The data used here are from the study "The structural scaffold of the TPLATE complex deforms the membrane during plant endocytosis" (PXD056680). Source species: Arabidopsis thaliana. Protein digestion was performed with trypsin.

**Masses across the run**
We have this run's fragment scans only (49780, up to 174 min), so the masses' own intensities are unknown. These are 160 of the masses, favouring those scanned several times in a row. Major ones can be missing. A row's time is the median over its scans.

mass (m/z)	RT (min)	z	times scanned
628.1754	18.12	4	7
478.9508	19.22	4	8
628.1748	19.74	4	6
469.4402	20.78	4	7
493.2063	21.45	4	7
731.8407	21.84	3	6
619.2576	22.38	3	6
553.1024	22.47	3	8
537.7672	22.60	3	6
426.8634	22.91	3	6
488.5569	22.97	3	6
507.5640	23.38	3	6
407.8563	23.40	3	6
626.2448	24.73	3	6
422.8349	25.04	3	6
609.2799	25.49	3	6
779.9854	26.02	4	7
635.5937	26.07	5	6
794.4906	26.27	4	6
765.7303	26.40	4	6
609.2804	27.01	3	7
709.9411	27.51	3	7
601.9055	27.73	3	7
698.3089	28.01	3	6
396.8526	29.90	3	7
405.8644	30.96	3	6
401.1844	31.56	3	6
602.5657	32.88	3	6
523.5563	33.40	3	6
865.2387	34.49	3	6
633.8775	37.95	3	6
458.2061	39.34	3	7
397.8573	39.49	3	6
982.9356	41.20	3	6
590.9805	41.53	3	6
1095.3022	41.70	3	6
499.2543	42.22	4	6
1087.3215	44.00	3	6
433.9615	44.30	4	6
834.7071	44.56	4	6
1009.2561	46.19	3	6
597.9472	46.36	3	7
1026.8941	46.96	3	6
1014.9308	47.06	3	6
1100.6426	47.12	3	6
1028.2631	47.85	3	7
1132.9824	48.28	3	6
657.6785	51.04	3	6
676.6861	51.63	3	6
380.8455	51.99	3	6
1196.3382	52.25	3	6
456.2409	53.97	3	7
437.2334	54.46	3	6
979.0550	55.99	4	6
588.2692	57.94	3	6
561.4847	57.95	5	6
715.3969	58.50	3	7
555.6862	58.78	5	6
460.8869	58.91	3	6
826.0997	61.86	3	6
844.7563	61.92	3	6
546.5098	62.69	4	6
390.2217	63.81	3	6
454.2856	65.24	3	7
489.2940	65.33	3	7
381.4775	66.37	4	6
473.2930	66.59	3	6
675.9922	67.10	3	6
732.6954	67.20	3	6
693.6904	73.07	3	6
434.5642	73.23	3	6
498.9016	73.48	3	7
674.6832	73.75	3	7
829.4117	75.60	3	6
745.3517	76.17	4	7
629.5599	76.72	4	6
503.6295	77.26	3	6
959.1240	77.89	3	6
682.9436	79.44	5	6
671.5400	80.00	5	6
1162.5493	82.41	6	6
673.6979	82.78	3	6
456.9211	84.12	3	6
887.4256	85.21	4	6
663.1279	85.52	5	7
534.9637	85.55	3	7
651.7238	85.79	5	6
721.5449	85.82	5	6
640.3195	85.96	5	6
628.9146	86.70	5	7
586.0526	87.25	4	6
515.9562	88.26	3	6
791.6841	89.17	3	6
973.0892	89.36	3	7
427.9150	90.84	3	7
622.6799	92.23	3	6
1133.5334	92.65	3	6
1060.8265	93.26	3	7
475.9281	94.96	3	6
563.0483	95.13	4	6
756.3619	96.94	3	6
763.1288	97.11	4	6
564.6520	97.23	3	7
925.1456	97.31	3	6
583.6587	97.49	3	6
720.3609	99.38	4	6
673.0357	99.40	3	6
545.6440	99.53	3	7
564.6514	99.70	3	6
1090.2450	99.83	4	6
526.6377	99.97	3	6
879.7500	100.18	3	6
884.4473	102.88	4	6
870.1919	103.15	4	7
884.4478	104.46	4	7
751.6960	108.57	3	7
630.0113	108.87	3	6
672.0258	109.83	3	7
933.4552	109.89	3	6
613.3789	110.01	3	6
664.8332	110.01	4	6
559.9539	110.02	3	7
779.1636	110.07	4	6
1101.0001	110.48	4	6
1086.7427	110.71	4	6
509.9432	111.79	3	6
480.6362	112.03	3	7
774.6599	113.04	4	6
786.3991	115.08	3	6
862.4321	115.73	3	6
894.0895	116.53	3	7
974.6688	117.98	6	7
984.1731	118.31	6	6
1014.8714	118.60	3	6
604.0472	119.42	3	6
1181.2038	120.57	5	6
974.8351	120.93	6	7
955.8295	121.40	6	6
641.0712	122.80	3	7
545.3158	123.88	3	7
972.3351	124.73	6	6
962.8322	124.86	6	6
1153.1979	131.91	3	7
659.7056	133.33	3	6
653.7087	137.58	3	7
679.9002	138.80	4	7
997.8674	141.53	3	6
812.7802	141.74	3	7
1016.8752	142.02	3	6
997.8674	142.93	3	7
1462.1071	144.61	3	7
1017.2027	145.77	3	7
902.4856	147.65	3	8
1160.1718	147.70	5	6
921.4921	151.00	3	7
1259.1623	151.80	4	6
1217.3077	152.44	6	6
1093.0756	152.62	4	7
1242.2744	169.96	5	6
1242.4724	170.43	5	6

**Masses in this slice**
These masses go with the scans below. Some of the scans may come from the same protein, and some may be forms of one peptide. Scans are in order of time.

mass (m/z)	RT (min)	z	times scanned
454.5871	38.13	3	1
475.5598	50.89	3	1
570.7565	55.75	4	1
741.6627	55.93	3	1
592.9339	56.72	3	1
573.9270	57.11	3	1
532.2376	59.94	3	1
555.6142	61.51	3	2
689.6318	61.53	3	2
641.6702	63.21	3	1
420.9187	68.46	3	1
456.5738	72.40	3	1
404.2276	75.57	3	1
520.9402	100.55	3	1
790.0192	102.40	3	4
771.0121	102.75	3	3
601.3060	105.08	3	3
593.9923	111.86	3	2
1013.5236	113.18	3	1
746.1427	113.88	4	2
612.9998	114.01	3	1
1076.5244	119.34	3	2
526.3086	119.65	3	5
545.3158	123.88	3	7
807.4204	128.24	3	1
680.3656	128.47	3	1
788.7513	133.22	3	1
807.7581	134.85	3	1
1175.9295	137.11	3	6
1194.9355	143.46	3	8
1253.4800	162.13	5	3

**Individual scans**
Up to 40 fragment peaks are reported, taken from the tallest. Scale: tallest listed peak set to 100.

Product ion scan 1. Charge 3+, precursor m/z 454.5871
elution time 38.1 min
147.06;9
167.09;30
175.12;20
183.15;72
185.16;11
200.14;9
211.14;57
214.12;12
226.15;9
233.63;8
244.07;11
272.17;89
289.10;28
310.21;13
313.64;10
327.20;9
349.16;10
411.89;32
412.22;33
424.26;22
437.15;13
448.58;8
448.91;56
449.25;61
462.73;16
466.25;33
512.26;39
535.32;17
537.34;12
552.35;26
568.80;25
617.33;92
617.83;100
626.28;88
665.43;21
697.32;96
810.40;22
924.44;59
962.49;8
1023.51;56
Assignment: KPIVNIAC[+57.0215]H[+57.0215]PR, very likely, 90%
Protein: Transducin/WD40 repeat-like superfamily protein (AN1_LOCUS15418, A0A654FHP1)
Interpreted peaks:
- y1, 175.12
- y2, 272.17
- y3, 466.25
- y3^2+, 233.63
- y4, 626.28
- y4^2+, 313.64
- y5, 697.32
- y5^2+, 349.16
- y6, 810.40
- y7, 924.44
- y7^2+, 462.73
- y8, 1023.51
- y8^2+, 512.26
- y9^2+, 568.80
- y10^2+, 617.33
- y10^3+, 411.89
- b2, 226.15
- b5, 552.35
- b6, 665.43
- b4-NH3^2+, 211.14
- b5-NH3, 535.32
- precursor-H2O^3+, 448.58
- precursor-NH3^3+, 448.91
- int VN, 214.12
- int PIV, 310.21
- int IVN, 327.20
- int PIVN, 424.26
- int PIVNI, 537.34
- y10^3+ isotope, 412.22
- precursor-NH3^3+ isotope, 449.25
- y10^2+ isotope, 617.83

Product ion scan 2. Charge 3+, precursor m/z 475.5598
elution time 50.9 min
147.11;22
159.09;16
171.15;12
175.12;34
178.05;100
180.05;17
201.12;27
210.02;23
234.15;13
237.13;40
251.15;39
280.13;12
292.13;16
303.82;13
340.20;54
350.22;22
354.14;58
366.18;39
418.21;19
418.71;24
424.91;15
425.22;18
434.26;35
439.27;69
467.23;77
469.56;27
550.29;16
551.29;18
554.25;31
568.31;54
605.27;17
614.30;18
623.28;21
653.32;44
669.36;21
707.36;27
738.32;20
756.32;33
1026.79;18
Assignment: SEHISSDTEVHLA, near certain, 99%
Protein: Transducin/WD40 repeat-like superfamily protein (AN1_LOCUS15418, A0A654FHP1)
Interpreted peaks:
- y3, 340.20
- y4, 439.27
- y5, 568.31
- y6, 669.36
- b3, 354.14
- b4, 467.23
- b5, 554.25
- b7, 756.32
- y5-H2O, 550.29
- b6-H2O, 623.28
- precursor-H2O^3+, 469.56
- int VHL, 350.22
- int EVH, 366.18
- int HISS, 425.22

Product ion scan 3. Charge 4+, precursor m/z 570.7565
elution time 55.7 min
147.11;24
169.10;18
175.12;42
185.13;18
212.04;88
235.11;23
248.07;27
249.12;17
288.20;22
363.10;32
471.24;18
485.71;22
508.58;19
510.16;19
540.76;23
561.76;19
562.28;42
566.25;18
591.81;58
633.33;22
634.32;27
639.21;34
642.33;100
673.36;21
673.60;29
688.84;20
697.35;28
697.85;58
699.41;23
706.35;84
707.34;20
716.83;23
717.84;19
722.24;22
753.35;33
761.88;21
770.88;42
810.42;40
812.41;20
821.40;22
Assignment: SC[+57.0215]DFETEQTC[+57.0215]VLHSPE[+57.0215]KR, toss-up, 45%; alternatively SC[+57.0215]DFETEQTC[+57.0215]VLHSPEK[+57.0215]R, long shot, 20%; alternatively SC[+57.0215]DFETEQTC[+57.0215]VLH[+57.0215]SPEKR, long shot, 5%; alternatively anything else, long shot, 30%
The peaks do not settle the modification site.
Protein: Transducin/WD40 repeat-like superfamily protein (AN1_LOCUS15418, A0A654FHP1), if the peptide is right
Interpreted peaks for the first candidate:
- y1, 175.12
- y5, 673.36
- y6, 810.42
- y9^2+, 591.81
- y10^2+, 642.33
- y11^2+, 706.35
- y11^3+, 471.24
- y12^2+, 770.88
- y13^2+, 821.40
- b2, 248.07
- b3, 363.10
- b4, 510.16
- b5, 639.21
- y10-H2O^2+, 633.33
- y11-H2O^2+, 697.35
- y11-NH3^2+, 697.85
- y12-H2O^2+, 761.88
- b6-H2O, 722.24
- precursor-H2O^4+, 566.25

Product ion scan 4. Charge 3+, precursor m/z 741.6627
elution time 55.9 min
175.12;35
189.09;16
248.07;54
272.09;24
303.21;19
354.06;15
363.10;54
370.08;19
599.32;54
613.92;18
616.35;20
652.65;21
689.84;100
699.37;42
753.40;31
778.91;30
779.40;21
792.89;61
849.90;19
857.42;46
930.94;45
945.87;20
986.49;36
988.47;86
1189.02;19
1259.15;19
Assignment: SC[+57.0215]DFETEQTC[+57.0215]VLHSPEKR, very likely, 90%
Protein: Transducin/WD40 repeat-like superfamily protein (AN1_LOCUS15418, A0A654FHP1)
Interpreted peaks:
- y1, 175.12
- y2, 303.21
- y6, 753.40
- y13^2+, 792.89
- y14^2+, 857.42
- y15^2+, 930.94
- y16^2+, 988.47
- b2, 248.07
- b3, 363.10
- y5-NH3, 599.32

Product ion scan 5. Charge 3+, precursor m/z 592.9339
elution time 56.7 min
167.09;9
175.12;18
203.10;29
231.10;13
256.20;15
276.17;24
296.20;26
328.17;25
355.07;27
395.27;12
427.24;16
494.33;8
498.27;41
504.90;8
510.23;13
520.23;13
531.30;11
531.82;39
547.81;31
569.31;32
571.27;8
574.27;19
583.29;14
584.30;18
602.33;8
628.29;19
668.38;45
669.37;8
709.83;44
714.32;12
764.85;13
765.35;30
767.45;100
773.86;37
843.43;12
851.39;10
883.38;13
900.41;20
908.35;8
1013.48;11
Assignment: TEQYNQLWH[+57.0215]GC[+57.0215]QR, likely, 75%; alternatively anything else, long shot, 25%
Protein: DUF7725 domain-containing protein (Q9FJC2), if the peptide is right
Interpreted peaks:
- y1, 175.12
- y4, 520.23
- y5, 714.32
- y7, 1013.48
- y8^2+, 571.27
- y9^2+, 628.29
- y10^2+, 709.83
- y11^2+, 773.86
- b2, 231.10
- y11-NH3^2+, 765.35
- a2, 203.10

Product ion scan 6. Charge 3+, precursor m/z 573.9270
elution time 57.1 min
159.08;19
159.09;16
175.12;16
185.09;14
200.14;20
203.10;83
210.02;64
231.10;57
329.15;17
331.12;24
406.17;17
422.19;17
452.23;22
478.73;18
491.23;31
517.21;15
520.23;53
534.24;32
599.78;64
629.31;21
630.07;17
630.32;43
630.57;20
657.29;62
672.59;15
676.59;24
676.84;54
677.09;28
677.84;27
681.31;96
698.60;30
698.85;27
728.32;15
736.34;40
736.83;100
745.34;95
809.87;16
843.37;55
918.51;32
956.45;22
Assignment: TEQYNQLWHGC[+57.0215]QR, near certain, 99%
Protein: DUF7725 domain-containing protein (Q9FJC2)
Interpreted peaks:
- y1, 175.12
- y4, 520.23
- y5, 657.29
- y5^2+, 329.15
- y6, 843.37
- y6^2+, 422.19
- y7, 956.45
- y7^2+, 478.73
- y9^2+, 599.78
- y10^2+, 681.31
- y11^2+, 745.34
- y12^2+, 809.87
- b2, 231.10
- y8-NH3^2+, 534.24
- y11-NH3^2+, 736.83
- a2, 203.10
- int QYN, 406.17
- Imm-W, 159.09

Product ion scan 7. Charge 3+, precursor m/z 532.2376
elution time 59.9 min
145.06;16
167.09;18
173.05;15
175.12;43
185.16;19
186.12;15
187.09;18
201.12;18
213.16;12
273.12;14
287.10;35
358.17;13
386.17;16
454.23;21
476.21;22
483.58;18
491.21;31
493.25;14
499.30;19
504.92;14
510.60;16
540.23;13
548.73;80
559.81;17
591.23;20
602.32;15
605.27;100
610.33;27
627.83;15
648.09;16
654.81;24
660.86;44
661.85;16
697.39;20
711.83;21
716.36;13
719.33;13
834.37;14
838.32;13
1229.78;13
Assignment: DGNVIDFDKDGEDR, near certain, 99%
Protein: Anaphase-promoting complex subunit 6 (APC6, B3DNN5)
Interpreted peaks:
- y1, 175.12
- y4, 476.21
- y5, 591.23
- y6, 719.33
- y7, 834.37
- y8^2+, 491.21
- y9^2+, 548.73
- y10^2+, 605.27
- y11^2+, 654.81
- y12^2+, 711.83
- b2, 173.05
- b3, 287.10
- b4, 386.17
- y2-NH3, 273.12
- a2, 145.06
- a4, 358.17
- int VI-CO, 185.16
- int VI, 213.16

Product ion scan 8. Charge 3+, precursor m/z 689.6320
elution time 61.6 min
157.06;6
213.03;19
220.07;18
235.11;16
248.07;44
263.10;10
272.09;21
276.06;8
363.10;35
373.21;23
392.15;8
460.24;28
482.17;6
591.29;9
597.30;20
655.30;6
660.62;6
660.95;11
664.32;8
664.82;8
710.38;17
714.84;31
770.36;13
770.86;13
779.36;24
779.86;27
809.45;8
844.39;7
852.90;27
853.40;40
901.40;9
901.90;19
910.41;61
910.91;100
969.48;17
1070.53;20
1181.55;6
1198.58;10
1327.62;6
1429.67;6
Compared with scan 4, the neutral mass is about 156.09 Da lighter. Recurring here: that scan's b2 and b3. Shifted by that mass, divided by the ion's charge: scan 4's y6 to 597.30 (y5 here), y13^2+ to 714.84 (y12^2+ here), y14^2+ to 779.36 (y13^2+ here), y15^2+ to 852.90 (y14^2+ here), y16^2+ to 910.41 (y15^2+ here).
Assignment: SC[+57.0215]DFETEQTC[+57.0215]VLHSPEK, near certain, 99%
Protein: Transducin/WD40 repeat-like superfamily protein (AN1_LOCUS15418, A0A654FHP1)
Interpreted peaks:
- y3, 373.21
- y4, 460.24
- y5, 597.30
- y6, 710.38
- y7, 809.45
- y8, 969.48
- y9, 1070.53
- y10, 1198.58
- y11, 1327.62
- y11^2+, 664.32
- y12^2+, 714.84
- y13^2+, 779.36
- y14^2+, 852.90
- y15^2+, 910.41
- y16^3+, 660.62
- b2, 248.07
- b3, 363.10
- y10-NH3, 1181.55
- y10-NH3^2+, 591.29
- y13-H2O^2+, 770.36
- y14-NH3^2+, 844.39
- y15-H2O^2+, 901.40
- y15-NH3^2+, 901.90
- a2, 220.07
- int DF-CO, 235.11
- int DF, 263.10
- int C[+57.0215]D, 276.06
- int DFE, 392.15
- y16^3+ isotope, 660.95
- y11^2+ isotope, 664.82
- y13-H2O^2+ isotope, 770.86
- y13^2+ isotope, 779.86
- y14^2+ isotope, 853.40
- y15^2+ isotope, 910.91

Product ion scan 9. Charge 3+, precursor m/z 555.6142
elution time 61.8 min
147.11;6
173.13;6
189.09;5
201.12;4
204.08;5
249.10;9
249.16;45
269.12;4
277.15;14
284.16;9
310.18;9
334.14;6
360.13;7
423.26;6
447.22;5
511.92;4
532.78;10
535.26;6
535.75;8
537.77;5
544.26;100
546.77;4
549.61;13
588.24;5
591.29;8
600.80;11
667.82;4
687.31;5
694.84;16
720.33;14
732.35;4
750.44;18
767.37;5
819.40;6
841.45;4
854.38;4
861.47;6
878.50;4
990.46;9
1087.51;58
Assignment: LYTSIPGNVEYH[+57.0215]SK, likely, 70%; alternatively anything else, long shot, 30%
Protein: Transducin/WD40 repeat-like superfamily protein (AN1_LOCUS15418, A0A654FHP1), if the peptide is right
Interpreted peaks:
- y1, 147.11
- y4, 591.29
- y5, 720.33
- y6, 819.40
- y8, 990.46
- y9, 1087.51
- y9^2+, 544.26
- y10^2+, 600.80
- y12^2+, 694.84
- b2, 277.15
- y9-H2O^2+, 535.26
- y9-NH3^2+, 535.75
- y13-H2O^2+, 767.37
- b4-H2O, 447.22
- a2, 249.16
- precursor-H2O^3+, 549.61
- int SI-CO, 173.13
- int TS, 189.09
- int SI, 201.12
- int PGN, 269.12

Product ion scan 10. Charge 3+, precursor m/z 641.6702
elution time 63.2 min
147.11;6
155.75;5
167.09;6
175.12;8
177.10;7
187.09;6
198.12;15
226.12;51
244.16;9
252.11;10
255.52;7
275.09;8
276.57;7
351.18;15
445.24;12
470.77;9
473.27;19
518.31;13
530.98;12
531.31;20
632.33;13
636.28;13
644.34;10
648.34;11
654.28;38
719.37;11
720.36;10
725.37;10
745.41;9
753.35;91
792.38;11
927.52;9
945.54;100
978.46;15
Assignment: [+57.0215]-GHVTSDVPQPGTPAYIVK, long shot, 20%; alternatively GH[+57.0215]VTSDVPQPGTPAYIVK, long shot, 20%; alternatively anything else, toss-up, 60%
The peaks do not settle the modification site.
Protein: 110 kDa U5 small nuclear ribonucleoprotein component CLO (CLO, Q9LNC5), if the peptide is right
Interpreted peaks for the first candidate:
- y1, 147.11
- y9, 945.54
- y9^2+, 473.27
- b2, 252.11
- b3, 351.18
- b6, 654.28
- b7, 753.35
- b9, 978.46
- y9-H2O, 927.52
- int PQ-CO, 198.12
- int PQ, 226.12

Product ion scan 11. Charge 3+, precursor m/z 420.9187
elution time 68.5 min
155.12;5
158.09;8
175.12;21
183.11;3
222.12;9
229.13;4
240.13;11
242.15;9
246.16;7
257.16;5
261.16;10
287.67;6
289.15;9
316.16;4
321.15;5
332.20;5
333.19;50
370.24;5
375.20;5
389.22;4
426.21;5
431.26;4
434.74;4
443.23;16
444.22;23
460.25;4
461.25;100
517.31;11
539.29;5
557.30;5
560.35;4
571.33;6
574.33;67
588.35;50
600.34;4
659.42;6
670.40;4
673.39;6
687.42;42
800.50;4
Assignment: KQLFAVLQSAR, near certain, 99%
Protein: Transducin/WD40 repeat-like superfamily protein (AN1_LOCUS15418, A0A654FHP1)
Interpreted peaks:
- y1, 175.12
- y2, 246.16
- y3, 333.19
- y4, 461.25
- y5, 574.33
- y5^2+, 287.67
- y6, 673.39
- b2, 257.16
- b3, 370.24
- b4, 517.31
- b5, 588.35
- b6, 687.42
- b7, 800.50
- y1-NH3, 158.09
- y2-NH3, 229.13
- y3-NH3, 316.16
- y4-H2O, 443.23
- y4-NH3, 444.22
- y4-H2O^2+, 222.12
- y5-NH3, 557.30
- b2-NH3, 240.13
- b5-NH3, 571.33
- a5, 560.35
- a6, 659.42
- int QL, 242.15
- int LF, 261.16
- int LFA, 332.20
- int QLF, 389.22
- int LFAV, 431.26
- int QLFA, 460.25

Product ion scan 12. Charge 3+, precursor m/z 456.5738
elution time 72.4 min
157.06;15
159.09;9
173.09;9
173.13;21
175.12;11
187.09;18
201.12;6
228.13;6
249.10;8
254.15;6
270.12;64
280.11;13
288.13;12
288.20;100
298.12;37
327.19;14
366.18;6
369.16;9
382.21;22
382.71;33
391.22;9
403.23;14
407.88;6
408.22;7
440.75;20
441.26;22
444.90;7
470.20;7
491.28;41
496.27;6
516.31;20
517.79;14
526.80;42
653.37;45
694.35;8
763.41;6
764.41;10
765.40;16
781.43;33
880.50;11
Assignment: EWATVQHLDLR, near certain, 99%
Protein: Transducin/WD40 repeat-like superfamily protein (AN1_LOCUS15418, A0A654FHP1)
Interpreted peaks:
- y1, 175.12
- y2, 288.20
- y3, 403.23
- y4, 516.31
- y5, 653.37
- y5^2+, 327.19
- y6, 781.43
- y6^2+, 391.22
- y7, 880.50
- y7^2+, 440.75
- y8^2+, 491.28
- y9^2+, 526.80
- y6-H2O, 763.41
- y6-NH3, 764.41
- y6-H2O^2+, 382.21
- y6-NH3^2+, 382.71
- y9-H2O^2+, 517.79
- b2-H2O, 298.12
- b3-H2O, 369.16
- b4-H2O, 470.20
- a2, 288.13
- int AT, 173.09
- int TV-CO, 173.13
- int TV, 201.12
- int VQ, 228.13
- int HLD, 366.18
- Imm-W, 159.09

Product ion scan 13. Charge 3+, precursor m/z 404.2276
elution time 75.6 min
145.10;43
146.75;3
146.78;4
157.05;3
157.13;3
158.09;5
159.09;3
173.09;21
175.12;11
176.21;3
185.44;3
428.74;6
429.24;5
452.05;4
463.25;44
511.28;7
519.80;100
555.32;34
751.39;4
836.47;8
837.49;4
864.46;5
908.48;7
Assignment: TAVPEGSLIGIPG, toss-up, 50%; alternatively TASEKFMKLR, long shot, 5%; alternatively anything else, toss-up, 45%
Different peptides fit this precursor.
Protein: Transcriptional corepressor LEUNIG (LUG, Q9FUY2), if the peptide is right
Interpreted peaks for the first candidate:
- b2, 173.09
- a2, 145.10

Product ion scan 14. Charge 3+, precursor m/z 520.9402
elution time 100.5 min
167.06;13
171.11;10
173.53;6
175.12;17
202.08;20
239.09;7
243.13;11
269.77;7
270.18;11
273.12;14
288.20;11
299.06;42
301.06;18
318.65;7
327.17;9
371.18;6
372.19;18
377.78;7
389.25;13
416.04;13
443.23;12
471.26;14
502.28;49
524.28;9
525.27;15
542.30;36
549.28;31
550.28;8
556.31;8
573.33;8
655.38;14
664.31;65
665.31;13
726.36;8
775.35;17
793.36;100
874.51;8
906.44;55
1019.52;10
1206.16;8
Assignment: SNAVVAILEDC[+57.0215]TIR, near certain, 99%
Protein: Transducin/WD40 repeat-like superfamily protein (AN1_LOCUS15418, A0A654FHP1)
Interpreted peaks:
- y1, 175.12
- y2, 288.20
- y3, 389.25
- y4, 549.28
- y5, 664.31
- y6, 793.36
- y7, 906.44
- y8, 1019.52
- b2, 202.08
- b3, 273.12
- b4, 372.19
- b5, 471.26
- b6, 542.30
- b7, 655.38
- b6-NH3, 525.27
- int AV, 171.11
- int LE, 243.13
- int AVV, 270.18

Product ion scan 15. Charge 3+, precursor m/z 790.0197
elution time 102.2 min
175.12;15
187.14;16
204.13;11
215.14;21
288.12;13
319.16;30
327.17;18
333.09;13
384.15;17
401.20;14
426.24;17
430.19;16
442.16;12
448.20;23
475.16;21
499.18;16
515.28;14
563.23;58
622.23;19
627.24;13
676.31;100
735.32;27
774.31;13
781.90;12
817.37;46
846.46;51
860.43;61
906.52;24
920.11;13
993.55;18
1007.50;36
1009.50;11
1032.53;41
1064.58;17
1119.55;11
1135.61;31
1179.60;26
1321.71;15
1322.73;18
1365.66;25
Assignment: GC[+57.0215]DAAFIGPNDDQFAILDEDK[+57.0215], toss-up, 45%; alternatively GC[+57.0215]DAAFIGPNDDQFAILDED[+57.0215]K, long shot, 25%; alternatively anything else, long shot, 30%
The peaks do not settle the modification site.
Protein: Transducin/WD40 repeat-like superfamily protein (AN1_LOCUS15418, A0A654FHP1), if the peptide is right
Interpreted peaks for the first candidate:
- y1, 204.13
- y2, 319.16
- y3, 448.20
- y4, 563.23
- y5, 676.31
- y7, 860.43
- y8, 1007.50
- y14^2+, 817.37
- b3, 333.09
- b5, 475.16
- b6, 622.23
- b7, 735.32
- y3-H2O, 430.19
- int GPND, 384.15

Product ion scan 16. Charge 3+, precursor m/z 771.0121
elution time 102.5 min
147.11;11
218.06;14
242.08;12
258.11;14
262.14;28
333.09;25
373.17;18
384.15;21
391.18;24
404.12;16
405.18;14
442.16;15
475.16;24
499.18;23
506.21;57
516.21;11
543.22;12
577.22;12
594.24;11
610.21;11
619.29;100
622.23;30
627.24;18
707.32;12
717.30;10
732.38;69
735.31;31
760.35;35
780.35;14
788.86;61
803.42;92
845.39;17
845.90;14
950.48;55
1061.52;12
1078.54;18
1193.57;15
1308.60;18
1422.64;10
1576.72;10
Assignment: GC[+57.0215]DAAFIGPNDDQFAILDEDK, near certain, 99%
Protein: Transducin/WD40 repeat-like superfamily protein (AN1_LOCUS15418, A0A654FHP1)
Interpreted peaks:
- y1, 147.11
- y2, 262.14
- y3, 391.18
- y4, 506.21
- y5, 619.29
- y6, 732.38
- y7, 803.42
- y8, 950.48
- y9, 1078.54
- y10, 1193.57
- y11, 1308.60
- y12, 1422.64
- y13^2+, 760.35
- y14, 1576.72
- y14^2+, 788.86
- b2, 218.06
- b3, 333.09
- b4, 404.12
- b5, 475.16
- b6, 622.23
- b7, 735.31
- y3-H2O, 373.17
- y9-NH3, 1061.52
- y14-NH3^2+, 780.35
- b7-H2O, 717.30
- a6, 594.24
- a7, 707.32
- int DAA, 258.11
- int GPND, 384.15
- int DAAF, 405.18

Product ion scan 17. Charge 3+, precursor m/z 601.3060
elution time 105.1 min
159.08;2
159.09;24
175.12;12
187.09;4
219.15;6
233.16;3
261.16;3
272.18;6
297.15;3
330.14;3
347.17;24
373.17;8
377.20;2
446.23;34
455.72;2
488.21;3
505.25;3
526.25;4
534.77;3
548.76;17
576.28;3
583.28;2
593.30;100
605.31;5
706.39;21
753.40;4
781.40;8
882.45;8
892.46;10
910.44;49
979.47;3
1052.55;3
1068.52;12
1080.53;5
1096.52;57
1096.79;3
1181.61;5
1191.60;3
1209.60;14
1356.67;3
Assignment: unidentified

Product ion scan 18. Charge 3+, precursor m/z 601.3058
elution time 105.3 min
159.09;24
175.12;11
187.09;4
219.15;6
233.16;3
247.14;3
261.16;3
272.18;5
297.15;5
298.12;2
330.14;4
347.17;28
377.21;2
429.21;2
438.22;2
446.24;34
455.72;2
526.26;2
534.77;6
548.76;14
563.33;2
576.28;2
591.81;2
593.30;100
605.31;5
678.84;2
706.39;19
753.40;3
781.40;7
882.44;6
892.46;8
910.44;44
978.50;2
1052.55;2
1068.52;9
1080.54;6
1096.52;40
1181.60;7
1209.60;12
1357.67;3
Assignment: unassigned

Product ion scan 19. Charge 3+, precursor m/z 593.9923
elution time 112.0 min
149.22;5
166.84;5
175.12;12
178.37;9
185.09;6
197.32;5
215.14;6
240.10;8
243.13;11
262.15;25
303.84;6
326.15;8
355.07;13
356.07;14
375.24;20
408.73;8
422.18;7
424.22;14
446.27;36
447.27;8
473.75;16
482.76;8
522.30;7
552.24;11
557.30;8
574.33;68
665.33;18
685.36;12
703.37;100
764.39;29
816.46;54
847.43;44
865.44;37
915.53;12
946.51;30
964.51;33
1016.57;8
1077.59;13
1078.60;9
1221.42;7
Assignment: STHPELVTVIEQALSR, near certain, 99%
Protein: Transcription regulator (NOT1, F4HVV6)
Interpreted peaks:
- y1, 175.12
- y2, 262.15
- y3, 375.24
- y4, 446.27
- y5, 574.33
- y6, 703.37
- y7, 816.46
- y7^2+, 408.73
- y8, 915.53
- y9, 1016.57
- b3, 326.15
- b5, 552.24
- b6, 665.33
- b7, 764.39
- b8, 865.44
- b9, 964.51
- b9^2+, 482.76
- b10, 1077.59
- y5-NH3, 557.30
- y6-H2O, 685.36
- b8-H2O, 847.43
- b8-H2O^2+, 424.22
- b9-H2O, 946.51
- b9-H2O^2+, 473.75
- int EL-CO, 215.14
- int EL, 243.13

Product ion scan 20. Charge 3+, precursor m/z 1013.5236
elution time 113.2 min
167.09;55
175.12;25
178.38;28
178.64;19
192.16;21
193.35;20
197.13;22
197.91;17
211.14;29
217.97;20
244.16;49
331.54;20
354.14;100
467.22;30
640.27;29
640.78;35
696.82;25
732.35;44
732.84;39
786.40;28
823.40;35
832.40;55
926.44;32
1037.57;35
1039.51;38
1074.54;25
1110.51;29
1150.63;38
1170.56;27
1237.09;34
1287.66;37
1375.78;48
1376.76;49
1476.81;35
Assignment: SEHISSDTEVH[+57.0215]LAVTPLQPVVFFGFPK, long shot, 30%; alternatively SEHISSDTE[+57.0215]VHLAVTPLQPVVFFGFPK, long shot, 5%; alternatively anything else, likely, 65%
The peaks do not settle the modification site.
Protein: Transducin/WD40 repeat-like superfamily protein (AN1_LOCUS15418, A0A654FHP1), if the peptide is right
Interpreted peaks for the first candidate:
- y2, 244.16
- y9, 1037.57
- y12, 1375.78
- y13, 1476.81
- b3, 354.14
- b4, 467.22
- b11^2+, 640.27
- b12^2+, 696.82
- b13^2+, 732.35
- b15^2+, 832.40
- b15-H2O^2+, 823.40
- b23-NH3^2+, 1287.66
- int PV, 197.13
- int PL, 211.14
- b11^2+ isotope, 640.78

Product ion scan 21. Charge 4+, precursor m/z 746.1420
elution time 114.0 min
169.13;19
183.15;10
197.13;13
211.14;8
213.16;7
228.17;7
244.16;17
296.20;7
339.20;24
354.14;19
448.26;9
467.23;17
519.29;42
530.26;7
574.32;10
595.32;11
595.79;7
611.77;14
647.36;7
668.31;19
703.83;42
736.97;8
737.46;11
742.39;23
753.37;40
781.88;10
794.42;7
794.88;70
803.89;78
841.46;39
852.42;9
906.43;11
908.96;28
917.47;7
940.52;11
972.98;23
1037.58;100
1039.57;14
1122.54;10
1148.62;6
Assignment: SEHISSDTEVHLAVTPLQPVVFFGFPK, near certain, 99%
Protein: Transducin/WD40 repeat-like superfamily protein (AN1_LOCUS15418, A0A654FHP1)
Interpreted peaks:
- y2, 244.16
- y4, 448.26
- y5, 595.32
- y6, 742.39
- y7, 841.46
- y8, 940.52
- y9, 1037.58
- y9^2+, 519.29
- b3, 354.14
- b4, 467.23
- b11^2+, 611.77
- b12^2+, 668.31
- b13^2+, 703.83
- b14^2+, 753.37
- b15^2+, 803.89
- b16^2+, 852.42
- b17^2+, 908.96
- b18^2+, 972.98
- y10-NH3, 1148.62
- b15-H2O^2+, 794.88
- int PV-CO, 169.13
- int PL-CO, 183.15
- int PV, 197.13
- int PL, 211.14
- int PVV, 296.20
- int PLQ, 339.20
- int PVVFFG, 647.36

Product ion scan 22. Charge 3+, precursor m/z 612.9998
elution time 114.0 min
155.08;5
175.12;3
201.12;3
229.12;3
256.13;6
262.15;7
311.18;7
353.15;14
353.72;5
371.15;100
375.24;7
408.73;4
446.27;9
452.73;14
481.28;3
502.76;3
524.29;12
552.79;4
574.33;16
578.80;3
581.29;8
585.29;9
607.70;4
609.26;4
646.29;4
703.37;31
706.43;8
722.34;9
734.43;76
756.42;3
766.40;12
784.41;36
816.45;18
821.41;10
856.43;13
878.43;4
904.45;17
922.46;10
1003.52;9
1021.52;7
Assignment: STHPE[+57.0215]LVTVIEQALSR, toss-up, 45%; alternatively STH[+57.0215]PELVTVIEQALSR, long shot, 25%; alternatively anything else, long shot, 30%
The peaks do not settle the modification site.
Protein: Transcription regulator (NOT1, F4HVV6), if the peptide is right
Interpreted peaks for the first candidate:
- y1, 175.12
- y2, 262.15
- y3, 375.24
- y4, 446.27
- y5, 574.33
- y6, 703.37
- y7, 816.45
- y7^2+, 408.73
- y13^2+, 756.42
- b5, 609.26
- b6, 722.34
- b7, 821.41
- b8, 922.46
- b9, 1021.52
- b8-H2O, 904.45
- b8-H2O^2+, 452.73
- b9-H2O, 1003.52

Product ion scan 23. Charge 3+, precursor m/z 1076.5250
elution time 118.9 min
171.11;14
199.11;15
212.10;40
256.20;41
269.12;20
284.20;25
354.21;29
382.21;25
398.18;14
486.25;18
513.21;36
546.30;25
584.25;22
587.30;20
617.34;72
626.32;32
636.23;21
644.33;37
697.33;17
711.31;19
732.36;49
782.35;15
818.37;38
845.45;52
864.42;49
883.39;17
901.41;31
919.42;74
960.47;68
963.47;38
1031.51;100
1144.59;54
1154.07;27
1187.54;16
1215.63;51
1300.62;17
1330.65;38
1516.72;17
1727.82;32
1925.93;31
Assignment: unassigned

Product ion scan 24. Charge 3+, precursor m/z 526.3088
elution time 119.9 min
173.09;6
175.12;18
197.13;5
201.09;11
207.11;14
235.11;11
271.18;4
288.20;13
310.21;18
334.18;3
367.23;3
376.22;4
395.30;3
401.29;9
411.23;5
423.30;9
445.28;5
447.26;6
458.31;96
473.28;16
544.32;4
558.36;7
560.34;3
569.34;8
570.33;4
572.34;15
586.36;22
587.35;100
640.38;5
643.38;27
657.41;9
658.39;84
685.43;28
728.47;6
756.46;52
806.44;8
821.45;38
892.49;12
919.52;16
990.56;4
Assignment: LPVLYVAYAEGLIR, near certain, 99%
Protein: Transducin/WD40 repeat-like superfamily protein (AN1_LOCUS15418, A0A654FHP1)
Interpreted peaks:
- y1, 175.12
- y2, 288.20
- y3, 401.29
- y4, 458.31
- y5, 587.35
- y6, 658.39
- y7, 821.45
- y7^2+, 411.23
- y8, 892.49
- b3, 310.21
- b4, 423.30
- b5, 586.36
- b6, 685.43
- b7, 756.46
- b8, 919.52
- b9, 990.56
- y2-NH3, 271.18
- y5-H2O, 569.34
- y6-H2O, 640.38
- a4, 395.30
- a5, 558.36
- a7, 728.47
- int AE-CO, 173.09
- int PV, 197.13
- int AE, 201.09
- int AY-CO, 207.11
- int AY, 235.11
- int YVA, 334.18
- int VLY, 376.22
- int LYVA, 447.26
- int PVLY, 473.28
- int PVLYV, 572.34
- int PVLYVA, 643.38

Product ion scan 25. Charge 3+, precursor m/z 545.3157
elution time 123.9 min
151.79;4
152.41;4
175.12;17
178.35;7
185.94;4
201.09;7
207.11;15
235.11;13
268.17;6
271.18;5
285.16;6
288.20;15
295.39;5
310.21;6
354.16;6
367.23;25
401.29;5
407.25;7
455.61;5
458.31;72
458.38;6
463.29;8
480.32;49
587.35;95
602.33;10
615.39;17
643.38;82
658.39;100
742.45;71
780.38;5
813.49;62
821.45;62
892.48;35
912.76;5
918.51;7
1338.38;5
Relative to scan 24, this peptide measures about 57.02 Da heavier. Shared peaks include scan 24's y1, y2, y3, y4, y5, y6, y7 and y8. Moved by the same mass: that scan's b3 to 367.23, b4 to 480.32, b5 to 643.38, b6 to 742.45, b7 to 813.49.
Assignment: [+57.0215]-LPVLYVAYAEGLIR, likely, 70%; alternatively anything else, long shot, 30%
Protein: Transducin/WD40 repeat-like superfamily protein (AN1_LOCUS15418, A0A654FHP1), if the peptide is right
Interpreted peaks:
- y1, 175.12
- y2, 288.20
- y3, 401.29
- y4, 458.31
- y5, 587.35
- y6, 658.39
- y7, 821.45
- y8, 892.48
- b2, 268.17
- b3, 367.23
- b4, 480.32
- b5, 643.38
- b6, 742.45
- b7, 813.49
- y2-NH3, 271.18
- a5, 615.39
- int AE, 201.09
- int AY-CO, 207.11
- int AY, 235.11
- int PVL, 310.21

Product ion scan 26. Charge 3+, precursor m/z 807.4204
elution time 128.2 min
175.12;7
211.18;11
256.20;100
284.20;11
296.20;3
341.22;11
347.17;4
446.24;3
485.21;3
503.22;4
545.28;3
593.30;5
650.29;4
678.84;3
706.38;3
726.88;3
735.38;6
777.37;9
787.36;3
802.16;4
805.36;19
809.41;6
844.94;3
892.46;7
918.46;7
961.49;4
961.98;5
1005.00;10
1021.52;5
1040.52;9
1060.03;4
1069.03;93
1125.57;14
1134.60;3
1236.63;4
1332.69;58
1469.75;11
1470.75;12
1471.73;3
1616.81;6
Assignment: [+57.0215]-LIGASSFAFHPTLEWIFVGDR, very likely, 85%; alternatively anything else, long shot, 15%
Protein: Transducin/WD40 repeat-like superfamily protein (AN1_LOCUS15418, A0A654FHP1)
Interpreted peaks:
- y1, 175.12
- y3, 347.17
- y4, 446.24
- y5, 593.30
- y6, 706.38
- y7, 892.46
- y8, 1021.52
- y9, 1134.60
- y11, 1332.69
- y12, 1469.75
- y12^2+, 735.38
- y13, 1616.81
- y16^2+, 961.49
- y17^2+, 1005.00
- y18^2+, 1040.52
- y19^2+, 1069.03
- y20^2+, 1125.57
- b2, 284.20
- b3, 341.22
- y19-H2O^2+, 1060.03
- a2, 256.20
- y12 isotope, 1470.75

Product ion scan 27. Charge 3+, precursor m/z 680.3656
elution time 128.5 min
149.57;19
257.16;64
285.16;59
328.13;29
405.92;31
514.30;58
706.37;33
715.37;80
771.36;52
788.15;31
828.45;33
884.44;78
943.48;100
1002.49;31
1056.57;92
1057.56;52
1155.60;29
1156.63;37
Assignment: [+57.0215]-NLASAEQLVLDLSNPELR, long shot, 35%; alternatively anything else, likely, 65%
Protein: Cell differentiation protein RCD1 homolog (At3g20800, A0A384KHS9), if the peptide is right
Interpreted peaks:
- y4, 514.30
- y6, 715.37
- y7, 828.45
- y8, 943.48
- y9, 1056.57
- b2, 285.16
- b7, 771.36
- b8, 884.44
- a2, 257.16

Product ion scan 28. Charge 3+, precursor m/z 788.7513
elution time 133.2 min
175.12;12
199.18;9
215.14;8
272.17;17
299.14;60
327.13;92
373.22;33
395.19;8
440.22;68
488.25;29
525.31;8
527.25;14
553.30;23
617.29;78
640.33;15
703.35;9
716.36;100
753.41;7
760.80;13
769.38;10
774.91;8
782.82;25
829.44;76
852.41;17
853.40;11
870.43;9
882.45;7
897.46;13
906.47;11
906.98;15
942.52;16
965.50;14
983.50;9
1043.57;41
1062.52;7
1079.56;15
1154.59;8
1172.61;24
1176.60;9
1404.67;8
Assignment: YYILPDSLNLETLLVEDTPR, near certain, 99%
Protein: Small nuclear ribonucleoprotein SmD1a (SMD1A, Q9SSF1) (or a close relative)
Interpreted peaks:
- y1, 175.12
- y2, 272.17
- y3, 373.22
- y4, 488.25
- y5, 617.29
- y6, 716.36
- y7, 829.44
- y8, 942.52
- y9, 1043.57
- y10, 1172.61
- y16^2+, 906.47
- b2, 327.13
- b3, 440.22
- b4, 553.30
- b7, 852.41
- b8, 965.50
- y10-H2O, 1154.59
- y16-H2O^2+, 897.46
- b9-NH3, 1062.52
- a2, 299.14
- int TL, 215.14
- int PDSLN, 527.25
- int PDSLNL, 640.33
- y16^2+ isotope, 906.98

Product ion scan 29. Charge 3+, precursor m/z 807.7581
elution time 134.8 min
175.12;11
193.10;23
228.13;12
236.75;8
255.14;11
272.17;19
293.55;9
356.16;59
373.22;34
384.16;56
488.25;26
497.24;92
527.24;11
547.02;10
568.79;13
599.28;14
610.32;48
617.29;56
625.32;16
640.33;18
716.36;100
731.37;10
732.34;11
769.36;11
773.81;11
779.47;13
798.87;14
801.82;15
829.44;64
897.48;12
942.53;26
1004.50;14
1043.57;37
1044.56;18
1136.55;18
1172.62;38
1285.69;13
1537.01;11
Against scan 28, this peptide measures about 57.02 Da heavier. Recurring here: that scan's y3, y4, y5, y6, y7, y8, y9 and y10. Moved by the same mass: that scan's b2 to 384.16, b3 to 497.24, b4 to 610.32.
Assignment: [+57.0215]-YYILPDSLNLETLLVEDTPR, likely, 70%; alternatively anything else, long shot, 30%
Protein: Small nuclear ribonucleoprotein SmD1a (SMD1A, Q9SSF1) (or a close relative), if the peptide is right
Interpreted peaks:
- y1, 175.12
- y2, 272.17
- y3, 373.22
- y4, 488.25
- y5, 617.29
- y6, 716.36
- y7, 829.44
- y8, 942.53
- y9, 1043.57
- y10, 1172.62
- b2, 384.16
- b3, 497.24
- b4, 610.32
- y2-NH3, 255.14
- y5-H2O, 599.28
- a1, 193.10
- a2, 356.16
- int LN, 228.13
- int PDSLN, 527.24
- int PDSLNL, 640.33

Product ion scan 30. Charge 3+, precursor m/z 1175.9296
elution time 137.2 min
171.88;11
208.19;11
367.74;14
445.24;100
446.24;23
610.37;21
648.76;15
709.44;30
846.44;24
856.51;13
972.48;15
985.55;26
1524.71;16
Assignment: HLFLVVFEFSGATNEVVLYWENTGSQLPNSK, toss-up, 60%; alternatively anything else, toss-up, 40%
Protein: Transducin/WD40 repeat-like superfamily protein (AN1_LOCUS15418, A0A654FHP1), if the peptide is right
Interpreted peaks:
- y4, 445.24
- b5, 610.37
- b6, 709.44
- b7, 856.51

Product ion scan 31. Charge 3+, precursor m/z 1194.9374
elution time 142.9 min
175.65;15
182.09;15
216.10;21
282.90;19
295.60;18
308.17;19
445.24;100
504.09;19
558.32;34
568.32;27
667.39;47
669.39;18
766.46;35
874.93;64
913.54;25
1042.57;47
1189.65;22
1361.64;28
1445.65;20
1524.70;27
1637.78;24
Assignment: [+57.0215]-HLFLVVFEFSGATNEVVLYWENTGSQLPNSK, long shot, 30%; alternatively H[+57.0215]LFLVVFEFSGATNEVVLYWENTGSQLPNSK, long shot, 5%; alternatively anything else, likely, 65%
The peaks do not settle the modification site.
Protein: Transducin/WD40 repeat-like superfamily protein (AN1_LOCUS15418, A0A654FHP1), if the peptide is right
Interpreted peaks for the first candidate:
- y4, 445.24
- y5, 558.32
- b2, 308.17
- b4, 568.32
- b5, 667.39
- b6, 766.46
- b7, 913.54
- b8, 1042.57
- b9, 1189.65
- b15^2+, 874.93
- int TN, 216.10

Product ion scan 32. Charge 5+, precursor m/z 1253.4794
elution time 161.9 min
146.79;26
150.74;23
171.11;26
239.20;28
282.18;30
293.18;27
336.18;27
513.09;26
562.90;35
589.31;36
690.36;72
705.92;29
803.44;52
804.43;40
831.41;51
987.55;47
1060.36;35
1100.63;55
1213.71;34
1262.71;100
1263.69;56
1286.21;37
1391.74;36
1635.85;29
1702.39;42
Assignment: no confident match

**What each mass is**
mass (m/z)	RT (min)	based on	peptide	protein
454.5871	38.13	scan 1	KPIVNIAC[+57.0215]H[+57.0215]PR	Transducin/WD40 repeat-like superfamily protein (A0A654FHP1)
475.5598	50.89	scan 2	SEHISSDTEVHLA	Transducin/WD40 repeat-like superfamily protein (A0A654FHP1)
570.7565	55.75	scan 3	SC[+57.0215]DFETEQTC[+57.0215]VLHSPE[+57.0215]KR (only a guess)	Transducin/WD40 repeat-like superfamily protein (A0A654FHP1), if the peptide is right
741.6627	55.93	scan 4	SC[+57.0215]DFETEQTC[+57.0215]VLHSPEKR	Transducin/WD40 repeat-like superfamily protein (A0A654FHP1)
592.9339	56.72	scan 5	TEQYNQLWH[+57.0215]GC[+57.0215]QR (uncertain)	DUF7725 domain-containing protein (Q9FJC2), if the peptide is right
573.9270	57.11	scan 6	TEQYNQLWHGC[+57.0215]QR	DUF7725 domain-containing protein (Q9FJC2)
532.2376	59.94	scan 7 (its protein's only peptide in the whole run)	DGNVIDFDKDGEDR	APC6 (rests on one peptide)
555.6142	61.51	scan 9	LYTSIPGNVEYH[+57.0215]SK (uncertain)	Transducin/WD40 repeat-like superfamily protein (A0A654FHP1), if the peptide is right
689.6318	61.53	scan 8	SC[+57.0215]DFETEQTC[+57.0215]VLHSPEK	Transducin/WD40 repeat-like superfamily protein (A0A654FHP1)
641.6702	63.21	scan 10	[+57.0215]-GHVTSDVPQPGTPAYIVK (only a guess)	CLO, if the peptide is right
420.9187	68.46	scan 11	KQLFAVLQSAR	Transducin/WD40 repeat-like superfamily protein (A0A654FHP1)
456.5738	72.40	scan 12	EWATVQHLDLR	Transducin/WD40 repeat-like superfamily protein (A0A654FHP1)
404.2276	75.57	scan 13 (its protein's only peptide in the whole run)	TAVPEGSLIGIPG (uncertain)	LUG, if the peptide is right (rests on one peptide)
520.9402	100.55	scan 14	SNAVVAILEDC[+57.0215]TIR	Transducin/WD40 repeat-like superfamily protein (A0A654FHP1)
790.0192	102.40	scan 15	GC[+57.0215]DAAFIGPNDDQFAILDEDK[+57.0215] (only a guess)	Transducin/WD40 repeat-like superfamily protein (A0A654FHP1), if the peptide is right
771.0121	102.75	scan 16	GC[+57.0215]DAAFIGPNDDQFAILDEDK	Transducin/WD40 repeat-like superfamily protein (A0A654FHP1)
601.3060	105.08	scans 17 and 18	unknown	-
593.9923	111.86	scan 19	STHPELVTVIEQALSR	NOT1
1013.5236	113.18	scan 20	SEHISSDTEVH[+57.0215]LAVTPLQPVVFFGFPK (only a guess)	Transducin/WD40 repeat-like superfamily protein (A0A654FHP1), if the peptide is right
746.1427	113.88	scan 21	SEHISSDTEVHLAVTPLQPVVFFGFPK	Transducin/WD40 repeat-like superfamily protein (A0A654FHP1)
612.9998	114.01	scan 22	STHPE[+57.0215]LVTVIEQALSR (only a guess)	NOT1, if the peptide is right
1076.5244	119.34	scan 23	unknown	-
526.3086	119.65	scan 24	LPVLYVAYAEGLIR	Transducin/WD40 repeat-like superfamily protein (A0A654FHP1)
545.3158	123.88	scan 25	[+57.0215]-LPVLYVAYAEGLIR (uncertain)	Transducin/WD40 repeat-like superfamily protein (A0A654FHP1), if the peptide is right
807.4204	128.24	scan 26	[+57.0215]-LIGASSFAFHPTLEWIFVGDR	Transducin/WD40 repeat-like superfamily protein (A0A654FHP1)
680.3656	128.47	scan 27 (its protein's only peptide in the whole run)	[+57.0215]-NLASAEQLVLDLSNPELR (only a guess)	Cell differentiation protein RCD1 homolog (A0A384KHS9), if the peptide is right (rests on one peptide)
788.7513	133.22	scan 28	YYILPDSLNLETLLVEDTPR	SMD1A (or a close relative)
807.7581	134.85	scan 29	[+57.0215]-YYILPDSLNLETLLVEDTPR (uncertain)	SMD1A (or a close relative), if the peptide is right
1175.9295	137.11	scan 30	HLFLVVFEFSGATNEVVLYWENTGSQLPNSK (uncertain)	Transducin/WD40 repeat-like superfamily protein (A0A654FHP1), if the peptide is right
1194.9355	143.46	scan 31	[+57.0215]-HLFLVVFEFSGATNEVVLYWENTGSQLPNSK (only a guess)	Transducin/WD40 repeat-like superfamily protein (A0A654FHP1), if the peptide is right
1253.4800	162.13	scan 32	unknown	-

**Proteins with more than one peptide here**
- Scans 1, 2, 4, 8, 11, 12, 14, 16, 21, 24 and 26: 11 peptides of Transducin/WD40 repeat-like superfamily protein (AN1_LOCUS15418, A0A654FHP1). These scans cover residues 2-12, 74-132, 157-181, 202-222, 356-366 and 555-575 of its 1584 residues. Scans 3, 9, 15, 20, 25, 30 and 31 may belong here too.